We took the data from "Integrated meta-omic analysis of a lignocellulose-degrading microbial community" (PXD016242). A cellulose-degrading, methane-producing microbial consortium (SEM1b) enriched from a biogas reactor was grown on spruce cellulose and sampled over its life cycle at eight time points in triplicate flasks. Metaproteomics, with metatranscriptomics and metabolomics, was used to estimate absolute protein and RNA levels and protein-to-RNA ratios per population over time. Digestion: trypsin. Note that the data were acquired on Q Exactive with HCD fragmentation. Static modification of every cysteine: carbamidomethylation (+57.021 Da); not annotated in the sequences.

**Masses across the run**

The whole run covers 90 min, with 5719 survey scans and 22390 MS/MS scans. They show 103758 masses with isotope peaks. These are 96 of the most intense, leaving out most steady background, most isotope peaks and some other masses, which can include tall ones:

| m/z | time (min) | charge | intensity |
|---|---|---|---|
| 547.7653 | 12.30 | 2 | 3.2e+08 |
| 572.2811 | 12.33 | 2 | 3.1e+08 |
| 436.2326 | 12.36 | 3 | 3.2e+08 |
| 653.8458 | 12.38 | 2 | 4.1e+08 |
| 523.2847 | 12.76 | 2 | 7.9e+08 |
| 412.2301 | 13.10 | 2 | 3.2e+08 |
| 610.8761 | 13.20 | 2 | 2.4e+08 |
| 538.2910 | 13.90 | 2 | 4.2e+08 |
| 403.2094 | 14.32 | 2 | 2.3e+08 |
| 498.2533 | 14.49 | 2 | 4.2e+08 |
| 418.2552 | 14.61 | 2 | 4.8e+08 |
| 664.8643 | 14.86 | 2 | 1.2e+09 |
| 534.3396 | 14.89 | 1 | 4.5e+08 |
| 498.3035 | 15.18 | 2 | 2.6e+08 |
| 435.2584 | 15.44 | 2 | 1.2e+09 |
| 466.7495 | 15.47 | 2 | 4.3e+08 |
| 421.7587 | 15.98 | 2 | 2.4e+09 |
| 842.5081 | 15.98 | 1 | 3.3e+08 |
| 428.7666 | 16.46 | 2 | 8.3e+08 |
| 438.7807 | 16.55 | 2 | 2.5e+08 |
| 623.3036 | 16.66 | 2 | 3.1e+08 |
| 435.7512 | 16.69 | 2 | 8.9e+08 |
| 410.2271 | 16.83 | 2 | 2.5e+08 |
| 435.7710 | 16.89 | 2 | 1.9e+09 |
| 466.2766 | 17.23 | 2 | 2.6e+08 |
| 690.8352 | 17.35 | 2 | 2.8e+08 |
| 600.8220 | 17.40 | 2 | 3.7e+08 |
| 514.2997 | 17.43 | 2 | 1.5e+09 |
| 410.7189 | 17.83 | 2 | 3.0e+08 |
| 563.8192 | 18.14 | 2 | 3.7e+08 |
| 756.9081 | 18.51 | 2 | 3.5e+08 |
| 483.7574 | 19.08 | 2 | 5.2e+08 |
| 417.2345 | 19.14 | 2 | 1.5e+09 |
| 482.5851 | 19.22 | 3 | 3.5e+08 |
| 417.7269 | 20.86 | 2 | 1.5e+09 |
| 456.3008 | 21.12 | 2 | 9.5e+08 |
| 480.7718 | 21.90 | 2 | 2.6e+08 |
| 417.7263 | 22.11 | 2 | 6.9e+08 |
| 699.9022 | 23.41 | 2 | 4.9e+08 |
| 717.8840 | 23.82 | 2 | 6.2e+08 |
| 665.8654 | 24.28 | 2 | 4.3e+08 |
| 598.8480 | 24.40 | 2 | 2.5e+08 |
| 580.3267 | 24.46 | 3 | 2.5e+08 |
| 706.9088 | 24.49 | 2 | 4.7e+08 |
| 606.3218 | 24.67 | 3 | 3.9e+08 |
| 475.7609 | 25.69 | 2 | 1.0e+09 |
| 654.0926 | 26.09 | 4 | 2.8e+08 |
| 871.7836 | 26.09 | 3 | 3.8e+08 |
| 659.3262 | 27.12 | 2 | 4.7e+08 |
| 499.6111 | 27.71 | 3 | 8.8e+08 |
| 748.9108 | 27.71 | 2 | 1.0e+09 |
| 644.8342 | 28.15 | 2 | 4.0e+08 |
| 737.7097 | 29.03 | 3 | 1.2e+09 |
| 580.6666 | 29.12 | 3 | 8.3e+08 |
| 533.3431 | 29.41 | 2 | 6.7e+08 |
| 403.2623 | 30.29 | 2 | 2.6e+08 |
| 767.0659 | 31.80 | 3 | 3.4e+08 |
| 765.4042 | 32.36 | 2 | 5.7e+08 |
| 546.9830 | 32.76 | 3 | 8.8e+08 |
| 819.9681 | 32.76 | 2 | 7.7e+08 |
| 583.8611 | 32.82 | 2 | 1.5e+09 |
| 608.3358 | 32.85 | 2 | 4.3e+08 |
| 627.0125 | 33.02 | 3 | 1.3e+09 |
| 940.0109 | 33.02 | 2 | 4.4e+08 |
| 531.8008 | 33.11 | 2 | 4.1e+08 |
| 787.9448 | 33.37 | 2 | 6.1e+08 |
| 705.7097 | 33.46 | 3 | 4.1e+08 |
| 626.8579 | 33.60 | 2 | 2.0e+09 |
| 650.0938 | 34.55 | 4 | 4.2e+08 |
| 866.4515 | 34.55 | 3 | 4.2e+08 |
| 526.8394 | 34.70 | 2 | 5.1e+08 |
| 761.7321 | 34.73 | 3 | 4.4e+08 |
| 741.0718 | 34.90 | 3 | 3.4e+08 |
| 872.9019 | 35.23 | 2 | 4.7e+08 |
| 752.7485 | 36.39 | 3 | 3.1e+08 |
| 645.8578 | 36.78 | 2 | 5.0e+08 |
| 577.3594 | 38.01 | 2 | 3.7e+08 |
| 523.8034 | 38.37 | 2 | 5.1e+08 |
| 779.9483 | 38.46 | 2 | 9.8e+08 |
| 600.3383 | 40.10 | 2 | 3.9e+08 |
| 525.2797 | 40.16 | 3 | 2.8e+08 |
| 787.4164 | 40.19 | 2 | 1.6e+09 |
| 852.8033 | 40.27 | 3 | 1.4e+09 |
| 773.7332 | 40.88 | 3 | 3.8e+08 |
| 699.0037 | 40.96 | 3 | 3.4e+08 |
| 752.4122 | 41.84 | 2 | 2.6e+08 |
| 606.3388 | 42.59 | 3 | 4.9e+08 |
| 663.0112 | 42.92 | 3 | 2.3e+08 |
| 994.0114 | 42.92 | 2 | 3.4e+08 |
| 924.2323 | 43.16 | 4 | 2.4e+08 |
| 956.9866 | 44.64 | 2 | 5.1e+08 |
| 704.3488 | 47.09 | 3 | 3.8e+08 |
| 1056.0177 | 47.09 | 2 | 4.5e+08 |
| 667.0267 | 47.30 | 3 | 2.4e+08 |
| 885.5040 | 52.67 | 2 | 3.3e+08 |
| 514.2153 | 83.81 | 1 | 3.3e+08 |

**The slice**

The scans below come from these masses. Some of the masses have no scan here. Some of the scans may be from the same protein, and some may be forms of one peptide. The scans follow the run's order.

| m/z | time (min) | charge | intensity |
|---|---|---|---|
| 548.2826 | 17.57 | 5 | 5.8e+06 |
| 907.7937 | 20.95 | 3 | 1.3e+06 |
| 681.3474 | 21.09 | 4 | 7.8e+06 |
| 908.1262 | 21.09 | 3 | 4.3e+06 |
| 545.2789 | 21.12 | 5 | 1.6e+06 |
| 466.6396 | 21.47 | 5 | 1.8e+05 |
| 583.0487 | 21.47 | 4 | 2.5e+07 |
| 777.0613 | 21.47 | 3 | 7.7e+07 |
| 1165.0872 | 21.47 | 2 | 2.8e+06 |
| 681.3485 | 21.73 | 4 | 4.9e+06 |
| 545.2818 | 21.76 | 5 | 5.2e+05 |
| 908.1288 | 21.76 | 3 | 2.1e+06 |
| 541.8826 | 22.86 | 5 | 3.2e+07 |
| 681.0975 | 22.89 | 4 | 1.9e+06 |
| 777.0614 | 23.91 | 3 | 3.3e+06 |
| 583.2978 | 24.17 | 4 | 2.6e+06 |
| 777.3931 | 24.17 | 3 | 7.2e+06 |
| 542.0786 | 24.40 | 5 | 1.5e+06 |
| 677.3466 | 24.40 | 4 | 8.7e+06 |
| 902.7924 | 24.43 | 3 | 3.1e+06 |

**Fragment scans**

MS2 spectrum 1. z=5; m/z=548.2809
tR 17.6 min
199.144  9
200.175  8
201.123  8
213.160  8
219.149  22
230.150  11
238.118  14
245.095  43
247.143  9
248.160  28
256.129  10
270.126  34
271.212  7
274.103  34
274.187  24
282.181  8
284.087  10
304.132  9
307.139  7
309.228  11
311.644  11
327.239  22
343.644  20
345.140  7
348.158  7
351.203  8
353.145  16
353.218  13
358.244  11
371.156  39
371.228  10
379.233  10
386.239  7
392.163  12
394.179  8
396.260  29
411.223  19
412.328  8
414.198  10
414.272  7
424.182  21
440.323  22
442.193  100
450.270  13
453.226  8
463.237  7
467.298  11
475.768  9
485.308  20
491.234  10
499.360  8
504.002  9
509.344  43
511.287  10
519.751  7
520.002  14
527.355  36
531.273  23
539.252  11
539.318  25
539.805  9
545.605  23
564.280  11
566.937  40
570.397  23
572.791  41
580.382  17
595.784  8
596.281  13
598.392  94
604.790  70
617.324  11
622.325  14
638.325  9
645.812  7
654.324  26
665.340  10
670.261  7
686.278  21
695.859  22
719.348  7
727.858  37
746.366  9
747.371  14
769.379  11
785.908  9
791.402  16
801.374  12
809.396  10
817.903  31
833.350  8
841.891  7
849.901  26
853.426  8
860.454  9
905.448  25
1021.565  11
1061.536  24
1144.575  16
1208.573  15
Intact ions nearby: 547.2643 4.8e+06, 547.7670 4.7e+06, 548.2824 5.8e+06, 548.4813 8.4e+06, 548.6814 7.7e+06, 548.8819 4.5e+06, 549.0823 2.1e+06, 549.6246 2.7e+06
Sequences that fit: {"KVVISAPSADAPM(ox)FVM(ox)GVNHDKYTK": "99%"}
Fragment matches:
internal VV	199.144
a2	200.175
internal IS	201.123
internal VI	213.160
internal FV-CO	219.149
y2-H2O	230.150
internal SAP-H2O	238.118
internal PM(ox)	245.095
internal FV	247.143
y2	248.160
internal SAP	256.129
internal SAD	274.103
internal VM(ox)G	304.132
b3-H2O	309.228
b3	327.239
internal SADA	345.140
internal PSAD	371.156
internal VISA	371.228
internal PM(ox)F	392.163
internal M(ox)FV	394.179
y3	411.223
a4	412.328
b4	440.323
internal PSADA	442.193
y7²⁺	453.226
b10-H2O²⁺	475.768
internal PM(ox)FV	491.234
a5	499.360
b5-H2O	509.344
b11-H2O²⁺	511.287
b5	527.355
y9²⁺	531.273
y4	539.318
y14³⁺	566.937
a6	570.397
y10-CH4SO²⁺	572.791
b6-H2O	580.382
y10-H2O²⁺	595.784
y10-NH3²⁺	596.281
b6	598.392
y10²⁺	604.790
y11-CH4SO²⁺	622.325
y11-NH3²⁺	645.812
y11²⁺	654.324
y12-CH4SO²⁺	695.859
y12-NH3²⁺	719.348
y12²⁺	727.858
y13-CH4SO²⁺	769.379
y6	791.402
y13²⁺	801.374
y14-CH4SO²⁺	817.903
y14²⁺	849.901
y7	905.448
b11-H2O	1021.565
y9	1061.536
y10-CH4SO	1144.575
y10	1208.573

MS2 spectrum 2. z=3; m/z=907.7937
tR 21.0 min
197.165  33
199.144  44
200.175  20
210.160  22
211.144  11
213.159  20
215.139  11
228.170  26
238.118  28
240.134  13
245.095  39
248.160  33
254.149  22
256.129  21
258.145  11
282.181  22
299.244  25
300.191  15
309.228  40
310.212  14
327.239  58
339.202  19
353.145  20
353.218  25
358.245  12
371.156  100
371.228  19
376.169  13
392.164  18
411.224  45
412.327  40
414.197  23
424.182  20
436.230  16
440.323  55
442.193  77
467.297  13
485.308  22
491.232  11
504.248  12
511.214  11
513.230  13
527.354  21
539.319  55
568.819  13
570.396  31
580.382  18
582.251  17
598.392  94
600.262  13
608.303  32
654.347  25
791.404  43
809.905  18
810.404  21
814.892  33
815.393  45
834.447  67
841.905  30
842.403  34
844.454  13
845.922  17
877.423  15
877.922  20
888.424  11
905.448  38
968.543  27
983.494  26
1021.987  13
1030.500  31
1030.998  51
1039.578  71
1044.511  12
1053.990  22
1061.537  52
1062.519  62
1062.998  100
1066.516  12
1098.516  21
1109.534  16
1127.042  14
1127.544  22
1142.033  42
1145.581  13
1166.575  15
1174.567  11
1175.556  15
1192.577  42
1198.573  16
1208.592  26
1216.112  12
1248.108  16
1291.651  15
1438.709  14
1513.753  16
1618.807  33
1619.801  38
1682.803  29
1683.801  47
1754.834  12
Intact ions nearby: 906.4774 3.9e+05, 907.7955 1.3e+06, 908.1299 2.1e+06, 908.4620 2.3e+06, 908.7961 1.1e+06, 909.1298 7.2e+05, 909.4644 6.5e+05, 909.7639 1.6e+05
Against scan 1, this peptide measures about 16.01 Da lighter. The peaks in common include that scan's b5, b6, y2, y3, y4, y6, y7 and y9. Shifted by that mass, divided by the ion's charge: that scan's y10 to 1192.577, y14²⁺ to 841.905.
Sequences that fit: {"KVVISAPSADAPM(ox)FVMGVNHDKYTK": "99%"}
Fragment matches:
a2	200.175
b2-H2O	210.160
b2-NH3	211.144
b2	228.170
internal SAP-H2O	238.118
y2	248.160
internal SAP	256.129
internal VIS-H2O	282.181
a3	299.244
internal VIS	300.191
b3-H2O	309.228
b3-NH3	310.212
b3	327.239
internal PSAD	371.156
internal VISA	371.228
internal PM(ox)F	392.164
y3	411.224
a4	412.327
b4	440.323
internal PSADA	442.193
internal PM(ox)FV	491.232
b5	527.354
y4	539.319
b12²⁺	568.819
a6	570.396
b6-H2O	580.382
b6	598.392
y5	654.347
y6	791.404
y14-CH4SO²⁺	809.905
y14-CH4SO²⁺ M+1	810.404
y14²⁺	841.905
y14²⁺ M+1	842.403
y15²⁺	877.423
y15²⁺ M+1	877.922
y7-NH3	888.424
y7	905.448
b10	968.543
b11	1039.578
y9-NH3	1044.511
y19-NH3²⁺	1053.990
y9	1061.537
y10-H2O	1174.567
y10-NH3	1175.556
y10	1192.577
y11	1291.651
y12	1438.709
y14-CH4SO	1618.807
y14-CH4SO M+1	1619.801
y14	1682.803
y14 M+1	1683.801

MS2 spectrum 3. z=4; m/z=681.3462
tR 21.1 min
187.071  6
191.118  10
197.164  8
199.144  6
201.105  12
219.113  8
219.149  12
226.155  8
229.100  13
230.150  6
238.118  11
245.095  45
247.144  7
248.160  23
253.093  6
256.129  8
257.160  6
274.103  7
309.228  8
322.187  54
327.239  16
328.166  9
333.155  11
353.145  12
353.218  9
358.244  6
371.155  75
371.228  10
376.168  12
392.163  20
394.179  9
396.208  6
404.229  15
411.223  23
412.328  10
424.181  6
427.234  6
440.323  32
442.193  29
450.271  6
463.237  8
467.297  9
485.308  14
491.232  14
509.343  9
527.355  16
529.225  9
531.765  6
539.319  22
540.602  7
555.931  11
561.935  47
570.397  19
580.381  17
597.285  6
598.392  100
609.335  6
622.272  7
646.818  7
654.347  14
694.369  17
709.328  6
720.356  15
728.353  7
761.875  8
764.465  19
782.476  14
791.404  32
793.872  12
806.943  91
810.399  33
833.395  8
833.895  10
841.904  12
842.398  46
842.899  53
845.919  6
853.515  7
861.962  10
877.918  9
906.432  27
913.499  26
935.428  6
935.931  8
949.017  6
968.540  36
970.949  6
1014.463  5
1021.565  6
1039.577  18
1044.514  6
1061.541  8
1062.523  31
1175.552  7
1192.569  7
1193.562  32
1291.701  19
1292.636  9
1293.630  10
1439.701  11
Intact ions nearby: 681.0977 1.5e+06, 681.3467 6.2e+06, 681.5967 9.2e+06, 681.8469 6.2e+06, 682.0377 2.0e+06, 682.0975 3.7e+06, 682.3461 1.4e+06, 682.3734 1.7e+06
Against scan 2, this peptide measures about 1.00 Da heavier. The peaks in common include that scan's b6, b10, b11, y2, y3, y4, y5 and y6. Shifted by that mass: that scan's y7 to 906.432, y9 to 1062.523, y10 to 1193.562, y11 to 1292.636, y12 to 1439.701.
Sequences that fit: {"KVVISAPSADAPM(ox)FVMGVN(deam)HDKYTK": "98%"}
Fragment matches:
internal AD	187.071
internal VV	199.144
internal FV-CO	219.149
y2-H2O	230.150
internal SAP-H2O	238.118
internal PM(ox)	245.095
internal FV	247.144
y2	248.160
internal N(deam)H	253.093
internal SAP	256.129
internal SAD	274.103
b3-H2O	309.228
b3	327.239
internal PSAD	371.155
internal VISA	371.228
internal PM(ox)F	392.163
internal M(ox)FV	394.179
y6²⁺	396.208
y3	411.223
a4	412.328
b4	440.323
internal PSADA	442.193
internal PM(ox)FV	491.232
b5-H2O	509.343
b5	527.355
y9²⁺	531.765
y4	539.319
y14³⁺	561.935
a6	570.397
b6-H2O	580.381
y10²⁺	597.285
b6	598.392
internal PM(ox)FVM	622.272
y11²⁺	646.818
y5	654.347
y12²⁺	720.356
y13-CH4SO²⁺	761.875
b8-H2O	764.465
b8	782.476
y6	791.404
y13²⁺	793.872
y14-CH4SO²⁺	810.399
y14-H2O²⁺	833.395
y14-H2O²⁺ M+1	833.895
y14²⁺	842.398
y14²⁺ M+1	842.899
y15-CH4SO²⁺	845.919
b9	853.515
y15²⁺	877.918
y7	906.432
y16²⁺	935.428
y16²⁺ M+1	935.931
b10	968.540
y17²⁺	970.949
y18²⁺	1014.463
b11-H2O	1021.565
b11	1039.577
y9-H2O	1044.514
y9	1062.523
y10-H2O	1175.552
y10	1193.562
y11	1292.636
y11 M+1	1293.630
y12	1439.701

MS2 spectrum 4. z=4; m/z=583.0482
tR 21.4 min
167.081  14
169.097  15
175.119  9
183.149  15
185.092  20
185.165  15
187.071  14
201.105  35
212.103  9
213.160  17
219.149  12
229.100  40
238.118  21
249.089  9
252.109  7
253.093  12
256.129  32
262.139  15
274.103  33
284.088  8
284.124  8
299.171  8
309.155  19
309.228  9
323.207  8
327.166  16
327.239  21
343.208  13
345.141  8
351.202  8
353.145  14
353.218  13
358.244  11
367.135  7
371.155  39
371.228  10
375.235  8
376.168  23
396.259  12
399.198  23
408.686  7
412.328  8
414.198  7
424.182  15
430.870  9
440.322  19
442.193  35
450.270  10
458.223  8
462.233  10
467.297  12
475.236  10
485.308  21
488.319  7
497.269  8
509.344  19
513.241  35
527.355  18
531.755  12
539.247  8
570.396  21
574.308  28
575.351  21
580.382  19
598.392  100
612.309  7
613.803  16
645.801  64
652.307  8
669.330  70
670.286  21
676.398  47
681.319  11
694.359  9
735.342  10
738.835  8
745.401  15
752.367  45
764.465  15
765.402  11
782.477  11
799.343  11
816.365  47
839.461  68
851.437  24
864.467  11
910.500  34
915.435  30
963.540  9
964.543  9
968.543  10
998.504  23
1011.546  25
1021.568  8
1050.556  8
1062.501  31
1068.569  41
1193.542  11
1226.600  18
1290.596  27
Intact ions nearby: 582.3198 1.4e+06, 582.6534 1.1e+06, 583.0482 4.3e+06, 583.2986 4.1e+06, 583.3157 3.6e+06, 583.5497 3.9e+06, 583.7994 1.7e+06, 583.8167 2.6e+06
Compared with scan 2, this peptide measures about 392.20 Da lighter. Recurring here: that scan's b3, b4, b5, b6 and b10. Shifted by that mass, divided by the ion's charge: that scan's y6 to 399.198 (y3 here), y7 to 513.241 (y4 here), y9 to 669.330 (y6 here), y14 to 1290.596 (y11 here), y14²⁺ to 645.801 (y11²⁺ here).
Sequences that fit: {"KVVISAPSADAPMFVM(ox)GVNHDK": "99%"}
Fragment matches:
internal SAP-H2O	238.118
internal SAP	256.129
y2	262.139
internal SAD	274.103
internal DAP	284.124
b3-H2O	309.228
internal APSA	327.166
b3	327.239
internal SADA	345.141
internal NHD	367.135
internal PSAD	371.155
internal VISA	371.228
internal PMF	376.168
y3	399.198
y7²⁺	408.686
a4	412.328
y11³⁺	430.870
b4	440.322
internal PSADA	442.193
y8²⁺	458.223
internal PMFV	475.236
b5-H2O	509.344
y4	513.241
b5	527.355
y9²⁺	531.755
internal PSADAP	539.247
a6	570.396
b6-H2O	580.382
b6	598.392
y5	612.309
y11-CH4SO²⁺	613.803
y11²⁺	645.801
y6-NH3	652.307
y6	669.330
y12²⁺	681.319
y13²⁺	738.835
y7-CH4SO	752.367
b8-H2O	764.465
b8	782.477
y7-NH3	799.343
y7	816.365
y8-CH4SO	851.437
y8	915.435
b10	968.543
y9-CH4SO	998.504
b11-H2O	1021.568
y9	1062.501
y10	1193.542
y11-CH4SO	1226.600
y11	1290.596

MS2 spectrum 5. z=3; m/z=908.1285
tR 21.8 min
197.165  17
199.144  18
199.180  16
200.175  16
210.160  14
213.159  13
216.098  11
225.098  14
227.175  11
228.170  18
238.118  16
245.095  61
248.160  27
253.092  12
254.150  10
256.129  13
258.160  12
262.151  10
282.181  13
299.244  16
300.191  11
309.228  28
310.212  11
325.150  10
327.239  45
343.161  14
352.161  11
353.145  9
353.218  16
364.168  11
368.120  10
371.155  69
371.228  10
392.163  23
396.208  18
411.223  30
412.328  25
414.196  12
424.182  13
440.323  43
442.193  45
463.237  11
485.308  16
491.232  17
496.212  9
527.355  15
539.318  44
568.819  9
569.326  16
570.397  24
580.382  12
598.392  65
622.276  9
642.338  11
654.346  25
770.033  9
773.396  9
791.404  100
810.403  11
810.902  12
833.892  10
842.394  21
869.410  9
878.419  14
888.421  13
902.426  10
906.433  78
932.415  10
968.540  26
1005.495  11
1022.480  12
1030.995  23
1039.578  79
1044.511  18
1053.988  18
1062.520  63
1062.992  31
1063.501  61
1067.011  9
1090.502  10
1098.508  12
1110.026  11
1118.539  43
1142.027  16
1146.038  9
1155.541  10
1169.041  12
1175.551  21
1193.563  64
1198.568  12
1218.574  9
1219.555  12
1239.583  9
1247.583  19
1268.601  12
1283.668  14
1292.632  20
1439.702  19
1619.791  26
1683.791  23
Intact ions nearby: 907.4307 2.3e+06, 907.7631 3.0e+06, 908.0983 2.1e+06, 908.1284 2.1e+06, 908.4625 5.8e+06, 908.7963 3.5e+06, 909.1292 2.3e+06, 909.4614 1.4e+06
Same neutral mass as scan 3, in a different charge state. The peaks in common include that scan's y6, y6²⁺, y7, y9, y10, y11, y12 and y14²⁺.
Sequences that fit: {"KVVISAPSADAPM(ox)FVMGVN(deam)HDKYTK": "98%"}
Fragment matches:
internal VV	199.144
a2	200.175
b2-H2O	210.160
internal VI	213.159
internal N(deam)H-CO	225.098
b2	228.170
internal SAP-H2O	238.118
internal PM(ox)	245.095
y2	248.160
internal N(deam)H	253.092
internal SAP	256.129
internal VIS-H2O	282.181
a3	299.244
internal VIS	300.191
b3-H2O	309.228
b3-NH3	310.212
b3	327.239
internal SAPS	343.161
internal VN(deam)H	352.161
internal N(deam)HD	368.120
internal PSAD	371.155
internal VISA	371.228
internal PM(ox)F	392.163
y6²⁺	396.208
y3	411.223
a4	412.328
b4	440.323
internal PSADA	442.193
internal PM(ox)FV	491.232
internal N(deam)HDK	496.212
b5	527.355
y4	539.318
b12²⁺	568.819
a6	570.397
b6-H2O	580.382
b6	598.392
internal PM(ox)FVM	622.276
b13²⁺	642.338
y5	654.346
y6-H2O	773.396
y6	791.404
y14-CH4SO²⁺	810.403
y14-CH4SO²⁺ M+1	810.902
y14²⁺	842.394
y15-NH3²⁺	869.410
y7-H2O	888.421
y7	906.433
b10	968.540
y8	1005.495
y19-CH4SO²⁺	1030.995
b11	1039.578
y9-H2O	1044.511
y19-H2O²⁺	1053.988
y9	1062.520
y19²⁺	1062.992
y19²⁺ M+1	1063.501
y20²⁺	1098.508
y21-CH4SO²⁺	1110.026
y21²⁺	1142.027
y10-H2O	1175.551
y10	1193.563
y22²⁺	1198.568
y23-NH3²⁺	1239.583
b13	1283.668
y11	1292.632
y12	1439.702
y14-CH4SO	1619.791
y14	1683.791

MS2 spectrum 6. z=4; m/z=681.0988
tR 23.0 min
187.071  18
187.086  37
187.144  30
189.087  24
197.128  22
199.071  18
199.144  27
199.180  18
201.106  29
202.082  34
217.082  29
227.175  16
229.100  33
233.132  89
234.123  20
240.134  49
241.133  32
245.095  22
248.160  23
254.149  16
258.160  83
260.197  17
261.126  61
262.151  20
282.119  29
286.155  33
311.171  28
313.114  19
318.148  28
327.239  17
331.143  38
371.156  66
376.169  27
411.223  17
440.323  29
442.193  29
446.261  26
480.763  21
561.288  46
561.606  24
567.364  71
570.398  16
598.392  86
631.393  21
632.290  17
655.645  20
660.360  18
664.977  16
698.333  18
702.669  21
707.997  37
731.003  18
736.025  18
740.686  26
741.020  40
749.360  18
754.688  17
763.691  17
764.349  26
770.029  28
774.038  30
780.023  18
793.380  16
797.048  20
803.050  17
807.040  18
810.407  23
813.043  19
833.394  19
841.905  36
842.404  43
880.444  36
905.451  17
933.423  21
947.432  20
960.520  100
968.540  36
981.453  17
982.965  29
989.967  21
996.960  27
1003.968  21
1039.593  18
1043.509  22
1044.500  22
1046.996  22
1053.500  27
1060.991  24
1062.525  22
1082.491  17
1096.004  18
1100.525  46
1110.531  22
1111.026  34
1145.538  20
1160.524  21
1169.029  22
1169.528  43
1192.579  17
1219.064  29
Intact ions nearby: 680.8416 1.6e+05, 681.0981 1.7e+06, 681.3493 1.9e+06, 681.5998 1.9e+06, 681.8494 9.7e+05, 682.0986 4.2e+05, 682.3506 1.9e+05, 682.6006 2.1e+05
Same neutral mass as scan 2, at another charge, but 2 min later. The peaks in common include scan 2's b4, b6, b10, y2, y3, y7, y10 and y14²⁺.
Sequences that fit: {"KVVISAPSADAPM(ox)FVMGVNHDKYTK": "70%", "KVVISAPSADAPMFVM(ox)GVNHDKYTK": "20%"}
Fragment matches for the first candidate:
y2	248.160
b3	327.239
y3	411.223
b4	440.323
y14³⁺	561.606
a6	570.398
b6	598.392
y13²⁺	793.380
y14-NH3²⁺	833.394
y14²⁺	841.905
y14²⁺ M+1	842.404
y7	905.451
b10	968.540
y19-H2O²⁺	1053.500
y10	1192.579

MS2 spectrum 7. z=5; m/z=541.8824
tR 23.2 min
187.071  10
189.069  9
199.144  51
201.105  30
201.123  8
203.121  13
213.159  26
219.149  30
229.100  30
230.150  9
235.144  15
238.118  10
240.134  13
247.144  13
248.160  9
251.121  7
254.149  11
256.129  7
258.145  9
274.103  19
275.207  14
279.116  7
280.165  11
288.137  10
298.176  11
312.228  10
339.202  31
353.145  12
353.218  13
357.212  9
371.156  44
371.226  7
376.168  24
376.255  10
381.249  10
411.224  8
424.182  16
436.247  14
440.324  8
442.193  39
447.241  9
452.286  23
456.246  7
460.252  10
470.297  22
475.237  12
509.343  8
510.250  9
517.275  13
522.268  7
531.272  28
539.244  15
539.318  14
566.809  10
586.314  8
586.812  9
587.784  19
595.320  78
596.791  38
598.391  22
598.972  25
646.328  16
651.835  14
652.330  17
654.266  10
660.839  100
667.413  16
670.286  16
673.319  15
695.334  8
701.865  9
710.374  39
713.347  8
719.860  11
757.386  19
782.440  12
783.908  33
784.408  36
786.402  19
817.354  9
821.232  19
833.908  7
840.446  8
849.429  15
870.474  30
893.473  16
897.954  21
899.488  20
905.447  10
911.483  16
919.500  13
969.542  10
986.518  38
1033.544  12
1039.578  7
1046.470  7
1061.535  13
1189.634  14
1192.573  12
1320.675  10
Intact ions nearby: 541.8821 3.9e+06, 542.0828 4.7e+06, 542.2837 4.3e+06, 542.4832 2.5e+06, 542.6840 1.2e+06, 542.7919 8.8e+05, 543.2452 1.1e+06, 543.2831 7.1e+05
Sequences that fit: unidentified

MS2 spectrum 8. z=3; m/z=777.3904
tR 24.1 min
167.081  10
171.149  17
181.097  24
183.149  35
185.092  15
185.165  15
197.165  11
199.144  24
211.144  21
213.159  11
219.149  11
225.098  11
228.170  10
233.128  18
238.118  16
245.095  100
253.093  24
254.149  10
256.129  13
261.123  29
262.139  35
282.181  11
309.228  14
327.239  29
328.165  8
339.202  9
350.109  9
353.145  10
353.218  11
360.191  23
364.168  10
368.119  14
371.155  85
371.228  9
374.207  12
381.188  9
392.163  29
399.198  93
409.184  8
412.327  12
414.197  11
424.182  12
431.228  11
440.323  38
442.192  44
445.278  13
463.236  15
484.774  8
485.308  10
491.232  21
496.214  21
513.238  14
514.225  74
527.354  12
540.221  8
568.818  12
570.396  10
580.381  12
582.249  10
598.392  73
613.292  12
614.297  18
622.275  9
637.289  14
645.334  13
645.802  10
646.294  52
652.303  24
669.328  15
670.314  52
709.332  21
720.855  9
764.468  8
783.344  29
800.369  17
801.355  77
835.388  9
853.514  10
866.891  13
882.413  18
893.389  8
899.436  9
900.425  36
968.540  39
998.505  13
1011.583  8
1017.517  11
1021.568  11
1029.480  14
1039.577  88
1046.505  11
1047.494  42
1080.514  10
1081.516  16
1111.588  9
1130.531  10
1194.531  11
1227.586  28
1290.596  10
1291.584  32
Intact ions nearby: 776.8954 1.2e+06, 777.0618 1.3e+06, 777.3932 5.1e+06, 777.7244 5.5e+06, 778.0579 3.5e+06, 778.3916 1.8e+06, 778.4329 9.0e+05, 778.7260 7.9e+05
Compared with scan 4, this peptide measures about 0.99 Da heavier. Shared peaks include that scan's b3, b4, b5, b6, b10, y2 and y3. Shifted by that mass: scan 4's y4 to 514.225, y5 to 613.292, y6 to 670.314, y10 to 1194.531, y11 to 1291.584.
Sequences that fit: {"KVVISAPSADAPM(ox)FVMGVN(deam)HDK": "98%"}
Fragment matches:
internal PS-H2O	167.081
internal VV-CO	171.149
internal PS	185.092
internal VI-CO	185.165
internal VV	199.144
b2-NH3	211.144
internal VI	213.159
internal N(deam)H-CO	225.098
b2	228.170
internal SAP-H2O	238.118
internal PM(ox)	245.095
internal N(deam)H	253.093
internal SAP	256.129
y2	262.139
b3-H2O	309.228
b3	327.239
internal N(deam)HD	368.119
internal PSAD	371.155
internal VISA	371.228
y3-H2O	381.188
internal PM(ox)F	392.163
y3	399.198
internal GVN(deam)H	409.184
a4	412.327
b4	440.323
internal PSADA	442.192
b10²⁺	484.774
internal PM(ox)FV	491.232
y4-H2O	496.214
y4	514.225
b5	527.354
b12²⁺	568.818
a6	570.396
b6-H2O	580.381
b6	598.392
y5	613.292
y11-CH4SO²⁺	614.297
internal PM(ox)FVM	622.275
y11-H2O²⁺	637.289
y11²⁺	646.294
y6-H2O	652.303
y6	670.314
b8-H2O	764.468
y7-H2O	783.344
y7	801.355
b9	853.514
y16²⁺	866.891
y8-H2O	882.413
y8	900.425
b10	968.540
a11	1011.583
b11-H2O	1021.568
y9-H2O	1029.480
b11	1039.577
y9	1047.494
y10-CH4SO	1130.531
y10	1194.531
y11-CH4SO	1227.586
y11	1291.584

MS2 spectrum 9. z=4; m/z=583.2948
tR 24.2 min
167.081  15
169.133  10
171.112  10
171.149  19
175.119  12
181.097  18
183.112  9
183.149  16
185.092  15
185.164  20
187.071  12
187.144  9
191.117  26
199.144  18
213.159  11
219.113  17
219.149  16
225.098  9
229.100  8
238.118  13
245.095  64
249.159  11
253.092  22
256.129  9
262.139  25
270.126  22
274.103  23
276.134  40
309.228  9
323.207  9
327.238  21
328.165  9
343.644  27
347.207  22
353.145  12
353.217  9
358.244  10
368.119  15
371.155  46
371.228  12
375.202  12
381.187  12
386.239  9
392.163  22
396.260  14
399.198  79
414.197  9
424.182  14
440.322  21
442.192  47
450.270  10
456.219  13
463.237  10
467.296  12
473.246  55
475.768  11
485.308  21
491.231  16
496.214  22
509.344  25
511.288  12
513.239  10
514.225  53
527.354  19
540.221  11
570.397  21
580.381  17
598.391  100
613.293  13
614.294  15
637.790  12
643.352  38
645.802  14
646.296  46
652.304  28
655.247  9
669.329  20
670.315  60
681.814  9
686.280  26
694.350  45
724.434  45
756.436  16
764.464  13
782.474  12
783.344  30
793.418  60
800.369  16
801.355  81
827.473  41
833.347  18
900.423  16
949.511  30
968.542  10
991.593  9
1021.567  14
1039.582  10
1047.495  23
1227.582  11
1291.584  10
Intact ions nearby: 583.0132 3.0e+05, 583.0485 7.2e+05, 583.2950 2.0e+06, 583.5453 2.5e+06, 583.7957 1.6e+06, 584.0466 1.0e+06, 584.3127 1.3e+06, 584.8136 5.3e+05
The same neutral mass as scan 8, in a different charge state and at about the same time. Shared peaks include that scan's y4, y5, y6, y7, y8, y9, y11 and y11²⁺.
Sequences that fit: {"KVVISAPSADAPM(ox)FVMGVN(deam)HDK": "95%"}
Fragment matches:
internal SAP-H2O	238.118
internal SAP	256.129
y2	262.139
internal SAD	274.103
b3-H2O	309.228
b3	327.238
internal N(deam)HD	368.119
internal PSAD	371.155
internal VISA	371.228
y3-H2O	381.187
internal PM(ox)F	392.163
y3	399.198
b4	440.322
internal PSADA	442.192
b10-H2O²⁺	475.768
internal PM(ox)FV	491.231
y4-H2O	496.214
b5-H2O	509.344
b11-H2O²⁺	511.288
y4	514.225
b5	527.354
a6	570.397
b6-H2O	580.381
b6	598.391
y5	613.293
y11-CH4SO²⁺	614.294
y11²⁺	646.296
y6-H2O	652.304
y6	670.315
y12²⁺	681.814
b8-H2O	764.464
b8	782.474
y7-H2O	783.344
y7	801.355
y8	900.423
b10	968.542
b11-H2O	1021.567
b11	1039.582
y9	1047.495
y11-CH4SO	1227.582
y11	1291.584

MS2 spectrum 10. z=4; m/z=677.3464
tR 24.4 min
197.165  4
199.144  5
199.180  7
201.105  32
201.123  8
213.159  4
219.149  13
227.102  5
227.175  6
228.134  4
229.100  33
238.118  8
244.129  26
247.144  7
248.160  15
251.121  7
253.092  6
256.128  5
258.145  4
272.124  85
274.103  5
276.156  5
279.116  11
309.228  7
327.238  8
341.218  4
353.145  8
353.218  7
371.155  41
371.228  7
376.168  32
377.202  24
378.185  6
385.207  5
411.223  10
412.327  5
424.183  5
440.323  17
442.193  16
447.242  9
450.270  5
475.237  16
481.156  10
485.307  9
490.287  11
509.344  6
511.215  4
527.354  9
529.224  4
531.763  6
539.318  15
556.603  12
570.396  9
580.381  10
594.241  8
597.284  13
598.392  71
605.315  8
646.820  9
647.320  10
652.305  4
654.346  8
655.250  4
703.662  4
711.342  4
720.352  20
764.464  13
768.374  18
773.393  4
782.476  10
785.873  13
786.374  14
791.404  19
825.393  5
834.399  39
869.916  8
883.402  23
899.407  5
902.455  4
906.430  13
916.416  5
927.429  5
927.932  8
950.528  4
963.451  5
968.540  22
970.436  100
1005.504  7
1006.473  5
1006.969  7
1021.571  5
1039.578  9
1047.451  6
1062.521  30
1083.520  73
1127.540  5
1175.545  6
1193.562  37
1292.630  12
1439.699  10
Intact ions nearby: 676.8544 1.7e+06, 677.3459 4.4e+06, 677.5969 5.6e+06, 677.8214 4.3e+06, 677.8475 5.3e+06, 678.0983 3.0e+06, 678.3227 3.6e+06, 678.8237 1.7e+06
Compared with scan 3, this peptide measures about 16.00 Da lighter. Shared peaks include that scan's y9, y9²⁺, y10, y10²⁺, y11, y11²⁺, y12 and y12²⁺. Shifted by that mass, divided by the ion's charge: scan 3's y13²⁺ to 785.873, y14²⁺ to 834.399, y14³⁺ to 556.603, y15²⁺ to 869.916, y16²⁺ to 927.429.
Sequences that fit: {"KVVISAPSADAPMFVMGVN(deam)HDKYTK": "99%"}
Fragment matches:
internal SAP-H2O	238.118
y2	248.160
internal SAP	256.128
internal GVN(deam)	272.124
internal SAD	274.103
b3-H2O	309.228
b3	327.238
internal PSAD	371.155
internal VISA	371.228
internal PMF	376.168
internal MFV	378.185
y3	411.223
a4	412.327
b4	440.323
internal PSADA	442.193
internal PMFV	475.237
b5-H2O	509.344
b5	527.354
y9²⁺	531.763
y4	539.318
y14³⁺	556.603
a6	570.396
b6-H2O	580.381
y10²⁺	597.284
b6	598.392
y11²⁺	646.820
y11²⁺ M+1	647.320
y5	654.346
y19³⁺	703.662
y12-H2O²⁺	711.342
y12²⁺	720.352
b8-H2O	764.464
y6-H2O	773.393
b8	782.476
y13²⁺	785.873
y13²⁺ M+1	786.374
y6	791.404
y14-H2O²⁺	825.393
y14²⁺	834.399
y15²⁺	869.916
y7	906.430
y16²⁺	927.429
y16²⁺ M+1	927.932
b10-H2O	950.528
b10	968.540
y8	1005.504
y18²⁺	1006.473
y18²⁺ M+1	1006.969
b11-H2O	1021.571
b11	1039.578
y9	1062.521
y10-H2O	1175.545
y10	1193.562
y11	1292.630
y12	1439.699

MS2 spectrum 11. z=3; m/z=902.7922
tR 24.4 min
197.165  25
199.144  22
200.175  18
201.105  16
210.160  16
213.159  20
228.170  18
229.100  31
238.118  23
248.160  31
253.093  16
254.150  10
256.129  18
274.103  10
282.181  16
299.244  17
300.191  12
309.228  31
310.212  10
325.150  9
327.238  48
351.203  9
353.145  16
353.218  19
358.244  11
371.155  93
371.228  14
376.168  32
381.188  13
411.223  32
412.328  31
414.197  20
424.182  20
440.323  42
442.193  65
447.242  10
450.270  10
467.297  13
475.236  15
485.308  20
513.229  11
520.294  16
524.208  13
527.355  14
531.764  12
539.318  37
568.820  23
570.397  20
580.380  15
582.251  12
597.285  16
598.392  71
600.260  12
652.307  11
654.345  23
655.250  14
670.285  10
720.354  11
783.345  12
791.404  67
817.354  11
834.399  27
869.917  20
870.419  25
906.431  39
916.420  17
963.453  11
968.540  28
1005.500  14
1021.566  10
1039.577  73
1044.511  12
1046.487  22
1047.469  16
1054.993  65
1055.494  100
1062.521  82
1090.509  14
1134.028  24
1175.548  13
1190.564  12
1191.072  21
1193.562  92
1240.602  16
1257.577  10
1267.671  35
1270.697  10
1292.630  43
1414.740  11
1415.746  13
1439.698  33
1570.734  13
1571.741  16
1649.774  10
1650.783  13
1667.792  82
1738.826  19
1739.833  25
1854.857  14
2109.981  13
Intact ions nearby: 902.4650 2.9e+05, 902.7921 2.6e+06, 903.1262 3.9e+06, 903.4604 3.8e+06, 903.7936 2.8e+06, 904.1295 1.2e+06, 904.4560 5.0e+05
Same neutral mass as scan 10, at another charge and at about the same time. Recurring here: scan 10's y9²⁺, y10, y10²⁺, y11, y12, y12²⁺, y14²⁺ and y15²⁺.
Sequences that fit: {"KVVISAPSADAPMFVMGVN(deam)HDKYTK": "99%"}
Fragment matches:
internal VV	199.144
a2	200.175
internal PM-CO	201.105
b2-H2O	210.160
internal VI	213.159
b2	228.170
internal PM	229.100
internal SAP-H2O	238.118
y2	248.160
internal N(deam)H	253.093
internal SAP	256.129
internal SAD	274.103
internal VIS-H2O	282.181
a3	299.244
internal VIS	300.191
b3-H2O	309.228
b3-NH3	310.212
b3	327.238
internal PSAD	371.155
internal VISA	371.228
internal PMF	376.168
internal HDK	381.188
y3	411.223
a4	412.328
b4	440.323
internal PSADA	442.193
internal PMFV	475.236
b11²⁺	520.294
b5	527.355
y9²⁺	531.764
y4	539.318
b12²⁺	568.820
a6	570.397
b6-H2O	580.380
y10²⁺	597.285
b6	598.392
y5	654.345
y12²⁺	720.354
y6	791.404
y14²⁺	834.399
y15²⁺	869.917
y15²⁺ M+1	870.419
y7	906.431
b10	968.540
y8	1005.500
b11-H2O	1021.566
b11	1039.577
y9-H2O	1044.511
y19-NH3²⁺	1046.487
y19²⁺	1054.993
y19²⁺ M+1	1055.494
y9	1062.521
y20²⁺	1090.509
y21²⁺	1134.028
y10-H2O	1175.548
y22²⁺	1190.564
y22²⁺ M+1	1191.072
y10	1193.562
b13	1267.671
y11	1292.630
b14	1414.740
b14 M+1	1415.746
y12	1439.698
y13	1570.734
y13 M+1	1571.741
y14-H2O	1649.774
y14-H2O M+1	1650.783
y14	1667.792
y15	1738.826
y15 M+1	1739.833

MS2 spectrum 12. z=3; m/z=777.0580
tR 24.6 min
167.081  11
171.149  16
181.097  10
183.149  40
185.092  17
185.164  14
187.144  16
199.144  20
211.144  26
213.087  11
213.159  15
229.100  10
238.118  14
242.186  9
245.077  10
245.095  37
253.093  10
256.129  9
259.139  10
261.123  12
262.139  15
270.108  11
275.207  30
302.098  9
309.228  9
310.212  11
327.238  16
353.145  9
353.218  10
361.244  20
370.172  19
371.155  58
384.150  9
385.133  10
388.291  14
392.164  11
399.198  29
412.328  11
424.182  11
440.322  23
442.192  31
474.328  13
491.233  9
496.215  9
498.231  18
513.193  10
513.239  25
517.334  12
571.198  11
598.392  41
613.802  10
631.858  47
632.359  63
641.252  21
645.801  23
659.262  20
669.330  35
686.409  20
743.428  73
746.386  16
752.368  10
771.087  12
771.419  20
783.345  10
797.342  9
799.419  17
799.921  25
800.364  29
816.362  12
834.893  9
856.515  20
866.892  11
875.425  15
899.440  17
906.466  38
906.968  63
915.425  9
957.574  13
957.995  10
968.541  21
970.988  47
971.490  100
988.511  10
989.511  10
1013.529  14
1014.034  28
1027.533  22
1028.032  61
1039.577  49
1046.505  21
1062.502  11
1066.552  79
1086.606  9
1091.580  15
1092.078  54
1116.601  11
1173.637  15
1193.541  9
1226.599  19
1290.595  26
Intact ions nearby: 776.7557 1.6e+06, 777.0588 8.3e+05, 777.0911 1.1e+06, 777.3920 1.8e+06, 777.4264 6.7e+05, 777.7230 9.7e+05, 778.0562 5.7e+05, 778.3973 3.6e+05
Same neutral mass as scan 4, in a different charge state, but 3 min later. A modification may sit on another residue here, which would move the fragments between the two sites. Shared peaks include that scan's b10, y2, y3, y4, y6, y10, y11 and y11²⁺.
Sequences that fit: {"KVVISAPSADAPM(ox)FVMGVNHDK": "95%"}
Fragment matches:
b2-NH3	211.144
internal SAP-H2O	238.118
internal SAP	256.129
y2	262.139
b3-H2O	309.228
b3-NH3	310.212
b3	327.238
internal PSAD	371.155
internal PM(ox)F	392.164
y3	399.198
a4	412.328
b4	440.322
internal PSADA	442.192
internal PM(ox)FV	491.233
y4-NH3	496.215
y4	513.239
b6	598.392
y11-CH4SO²⁺	613.802
y11²⁺	645.801
y6	669.330
y7-NH3	783.345
y7	800.364
y8	899.440
b10	968.541
b11	1039.577
y9	1046.505
y10	1193.541
y11-CH4SO	1226.599
y11	1290.595

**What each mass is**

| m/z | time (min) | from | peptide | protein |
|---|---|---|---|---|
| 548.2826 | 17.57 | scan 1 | KVVISAPSADAPM(ox)FVM(ox)GVNHDKYTK | Glyceraldehyde-3-phosphate dehydrogenase (A3DBP9) |
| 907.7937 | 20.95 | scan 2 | KVVISAPSADAPM(ox)FVMGVNHDKYTK | Glyceraldehyde-3-phosphate dehydrogenase (A3DBP9) |
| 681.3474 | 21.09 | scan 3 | KVVISAPSADAPM(ox)FVMGVN(deam)HDKYTK | Glyceraldehyde-3-phosphate dehydrogenase (A3DBP9) |
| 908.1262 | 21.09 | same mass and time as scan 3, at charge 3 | KVVISAPSADAPM(ox)FVMGVN(deam)HDKYTK | Glyceraldehyde-3-phosphate dehydrogenase (A3DBP9) |
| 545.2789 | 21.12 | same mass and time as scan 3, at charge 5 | KVVISAPSADAPM(ox)FVMGVN(deam)HDKYTK | Glyceraldehyde-3-phosphate dehydrogenase (A3DBP9) |
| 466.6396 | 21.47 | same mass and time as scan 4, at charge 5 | KVVISAPSADAPMFVM(ox)GVNHDK | Glyceraldehyde-3-phosphate dehydrogenase (A3DBP9) |
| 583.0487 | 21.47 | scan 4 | KVVISAPSADAPMFVM(ox)GVNHDK | Glyceraldehyde-3-phosphate dehydrogenase (A3DBP9) |
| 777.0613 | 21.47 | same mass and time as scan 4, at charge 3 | KVVISAPSADAPMFVM(ox)GVNHDK | Glyceraldehyde-3-phosphate dehydrogenase (A3DBP9) |
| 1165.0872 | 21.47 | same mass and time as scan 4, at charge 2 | KVVISAPSADAPMFVM(ox)GVNHDK | Glyceraldehyde-3-phosphate dehydrogenase (A3DBP9) |
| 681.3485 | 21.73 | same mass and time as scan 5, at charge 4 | KVVISAPSADAPM(ox)FVMGVN(deam)HDKYTK | Glyceraldehyde-3-phosphate dehydrogenase (A3DBP9) |
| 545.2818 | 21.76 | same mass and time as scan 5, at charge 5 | KVVISAPSADAPM(ox)FVMGVN(deam)HDKYTK | Glyceraldehyde-3-phosphate dehydrogenase (A3DBP9) |
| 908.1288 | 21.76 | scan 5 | KVVISAPSADAPM(ox)FVMGVN(deam)HDKYTK | Glyceraldehyde-3-phosphate dehydrogenase (A3DBP9) |
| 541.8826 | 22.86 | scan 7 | unassigned | - |
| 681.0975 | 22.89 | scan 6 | KVVISAPSADAPM(ox)FVMGVNHDKYTK (site uncertain) | Glyceraldehyde-3-phosphate dehydrogenase (A3DBP9) |
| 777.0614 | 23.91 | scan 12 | KVVISAPSADAPM(ox)FVMGVNHDK | Glyceraldehyde-3-phosphate dehydrogenase (A3DBP9) |
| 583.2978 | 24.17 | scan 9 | KVVISAPSADAPM(ox)FVMGVN(deam)HDK | Glyceraldehyde-3-phosphate dehydrogenase (A3DBP9) |
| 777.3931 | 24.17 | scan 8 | KVVISAPSADAPM(ox)FVMGVN(deam)HDK | Glyceraldehyde-3-phosphate dehydrogenase (A3DBP9) |
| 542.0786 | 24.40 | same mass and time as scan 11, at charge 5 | KVVISAPSADAPMFVMGVN(deam)HDKYTK | Glyceraldehyde-3-phosphate dehydrogenase (A3DBP9) |
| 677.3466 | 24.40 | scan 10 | KVVISAPSADAPMFVMGVN(deam)HDKYTK | Glyceraldehyde-3-phosphate dehydrogenase (A3DBP9) |
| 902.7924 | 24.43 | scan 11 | KVVISAPSADAPMFVMGVN(deam)HDKYTK | Glyceraldehyde-3-phosphate dehydrogenase (A3DBP9) |

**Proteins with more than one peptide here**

- Scans 1, 2, 3, 4, 5, 6, 8, 9, 10, 11 and 12: 2 peptides of Glyceraldehyde-3-phosphate dehydrogenase (Cthe_0137, A3DBP9, Acetivibrio thermocellus). These scans cover residues 117-141 of its 336 residues.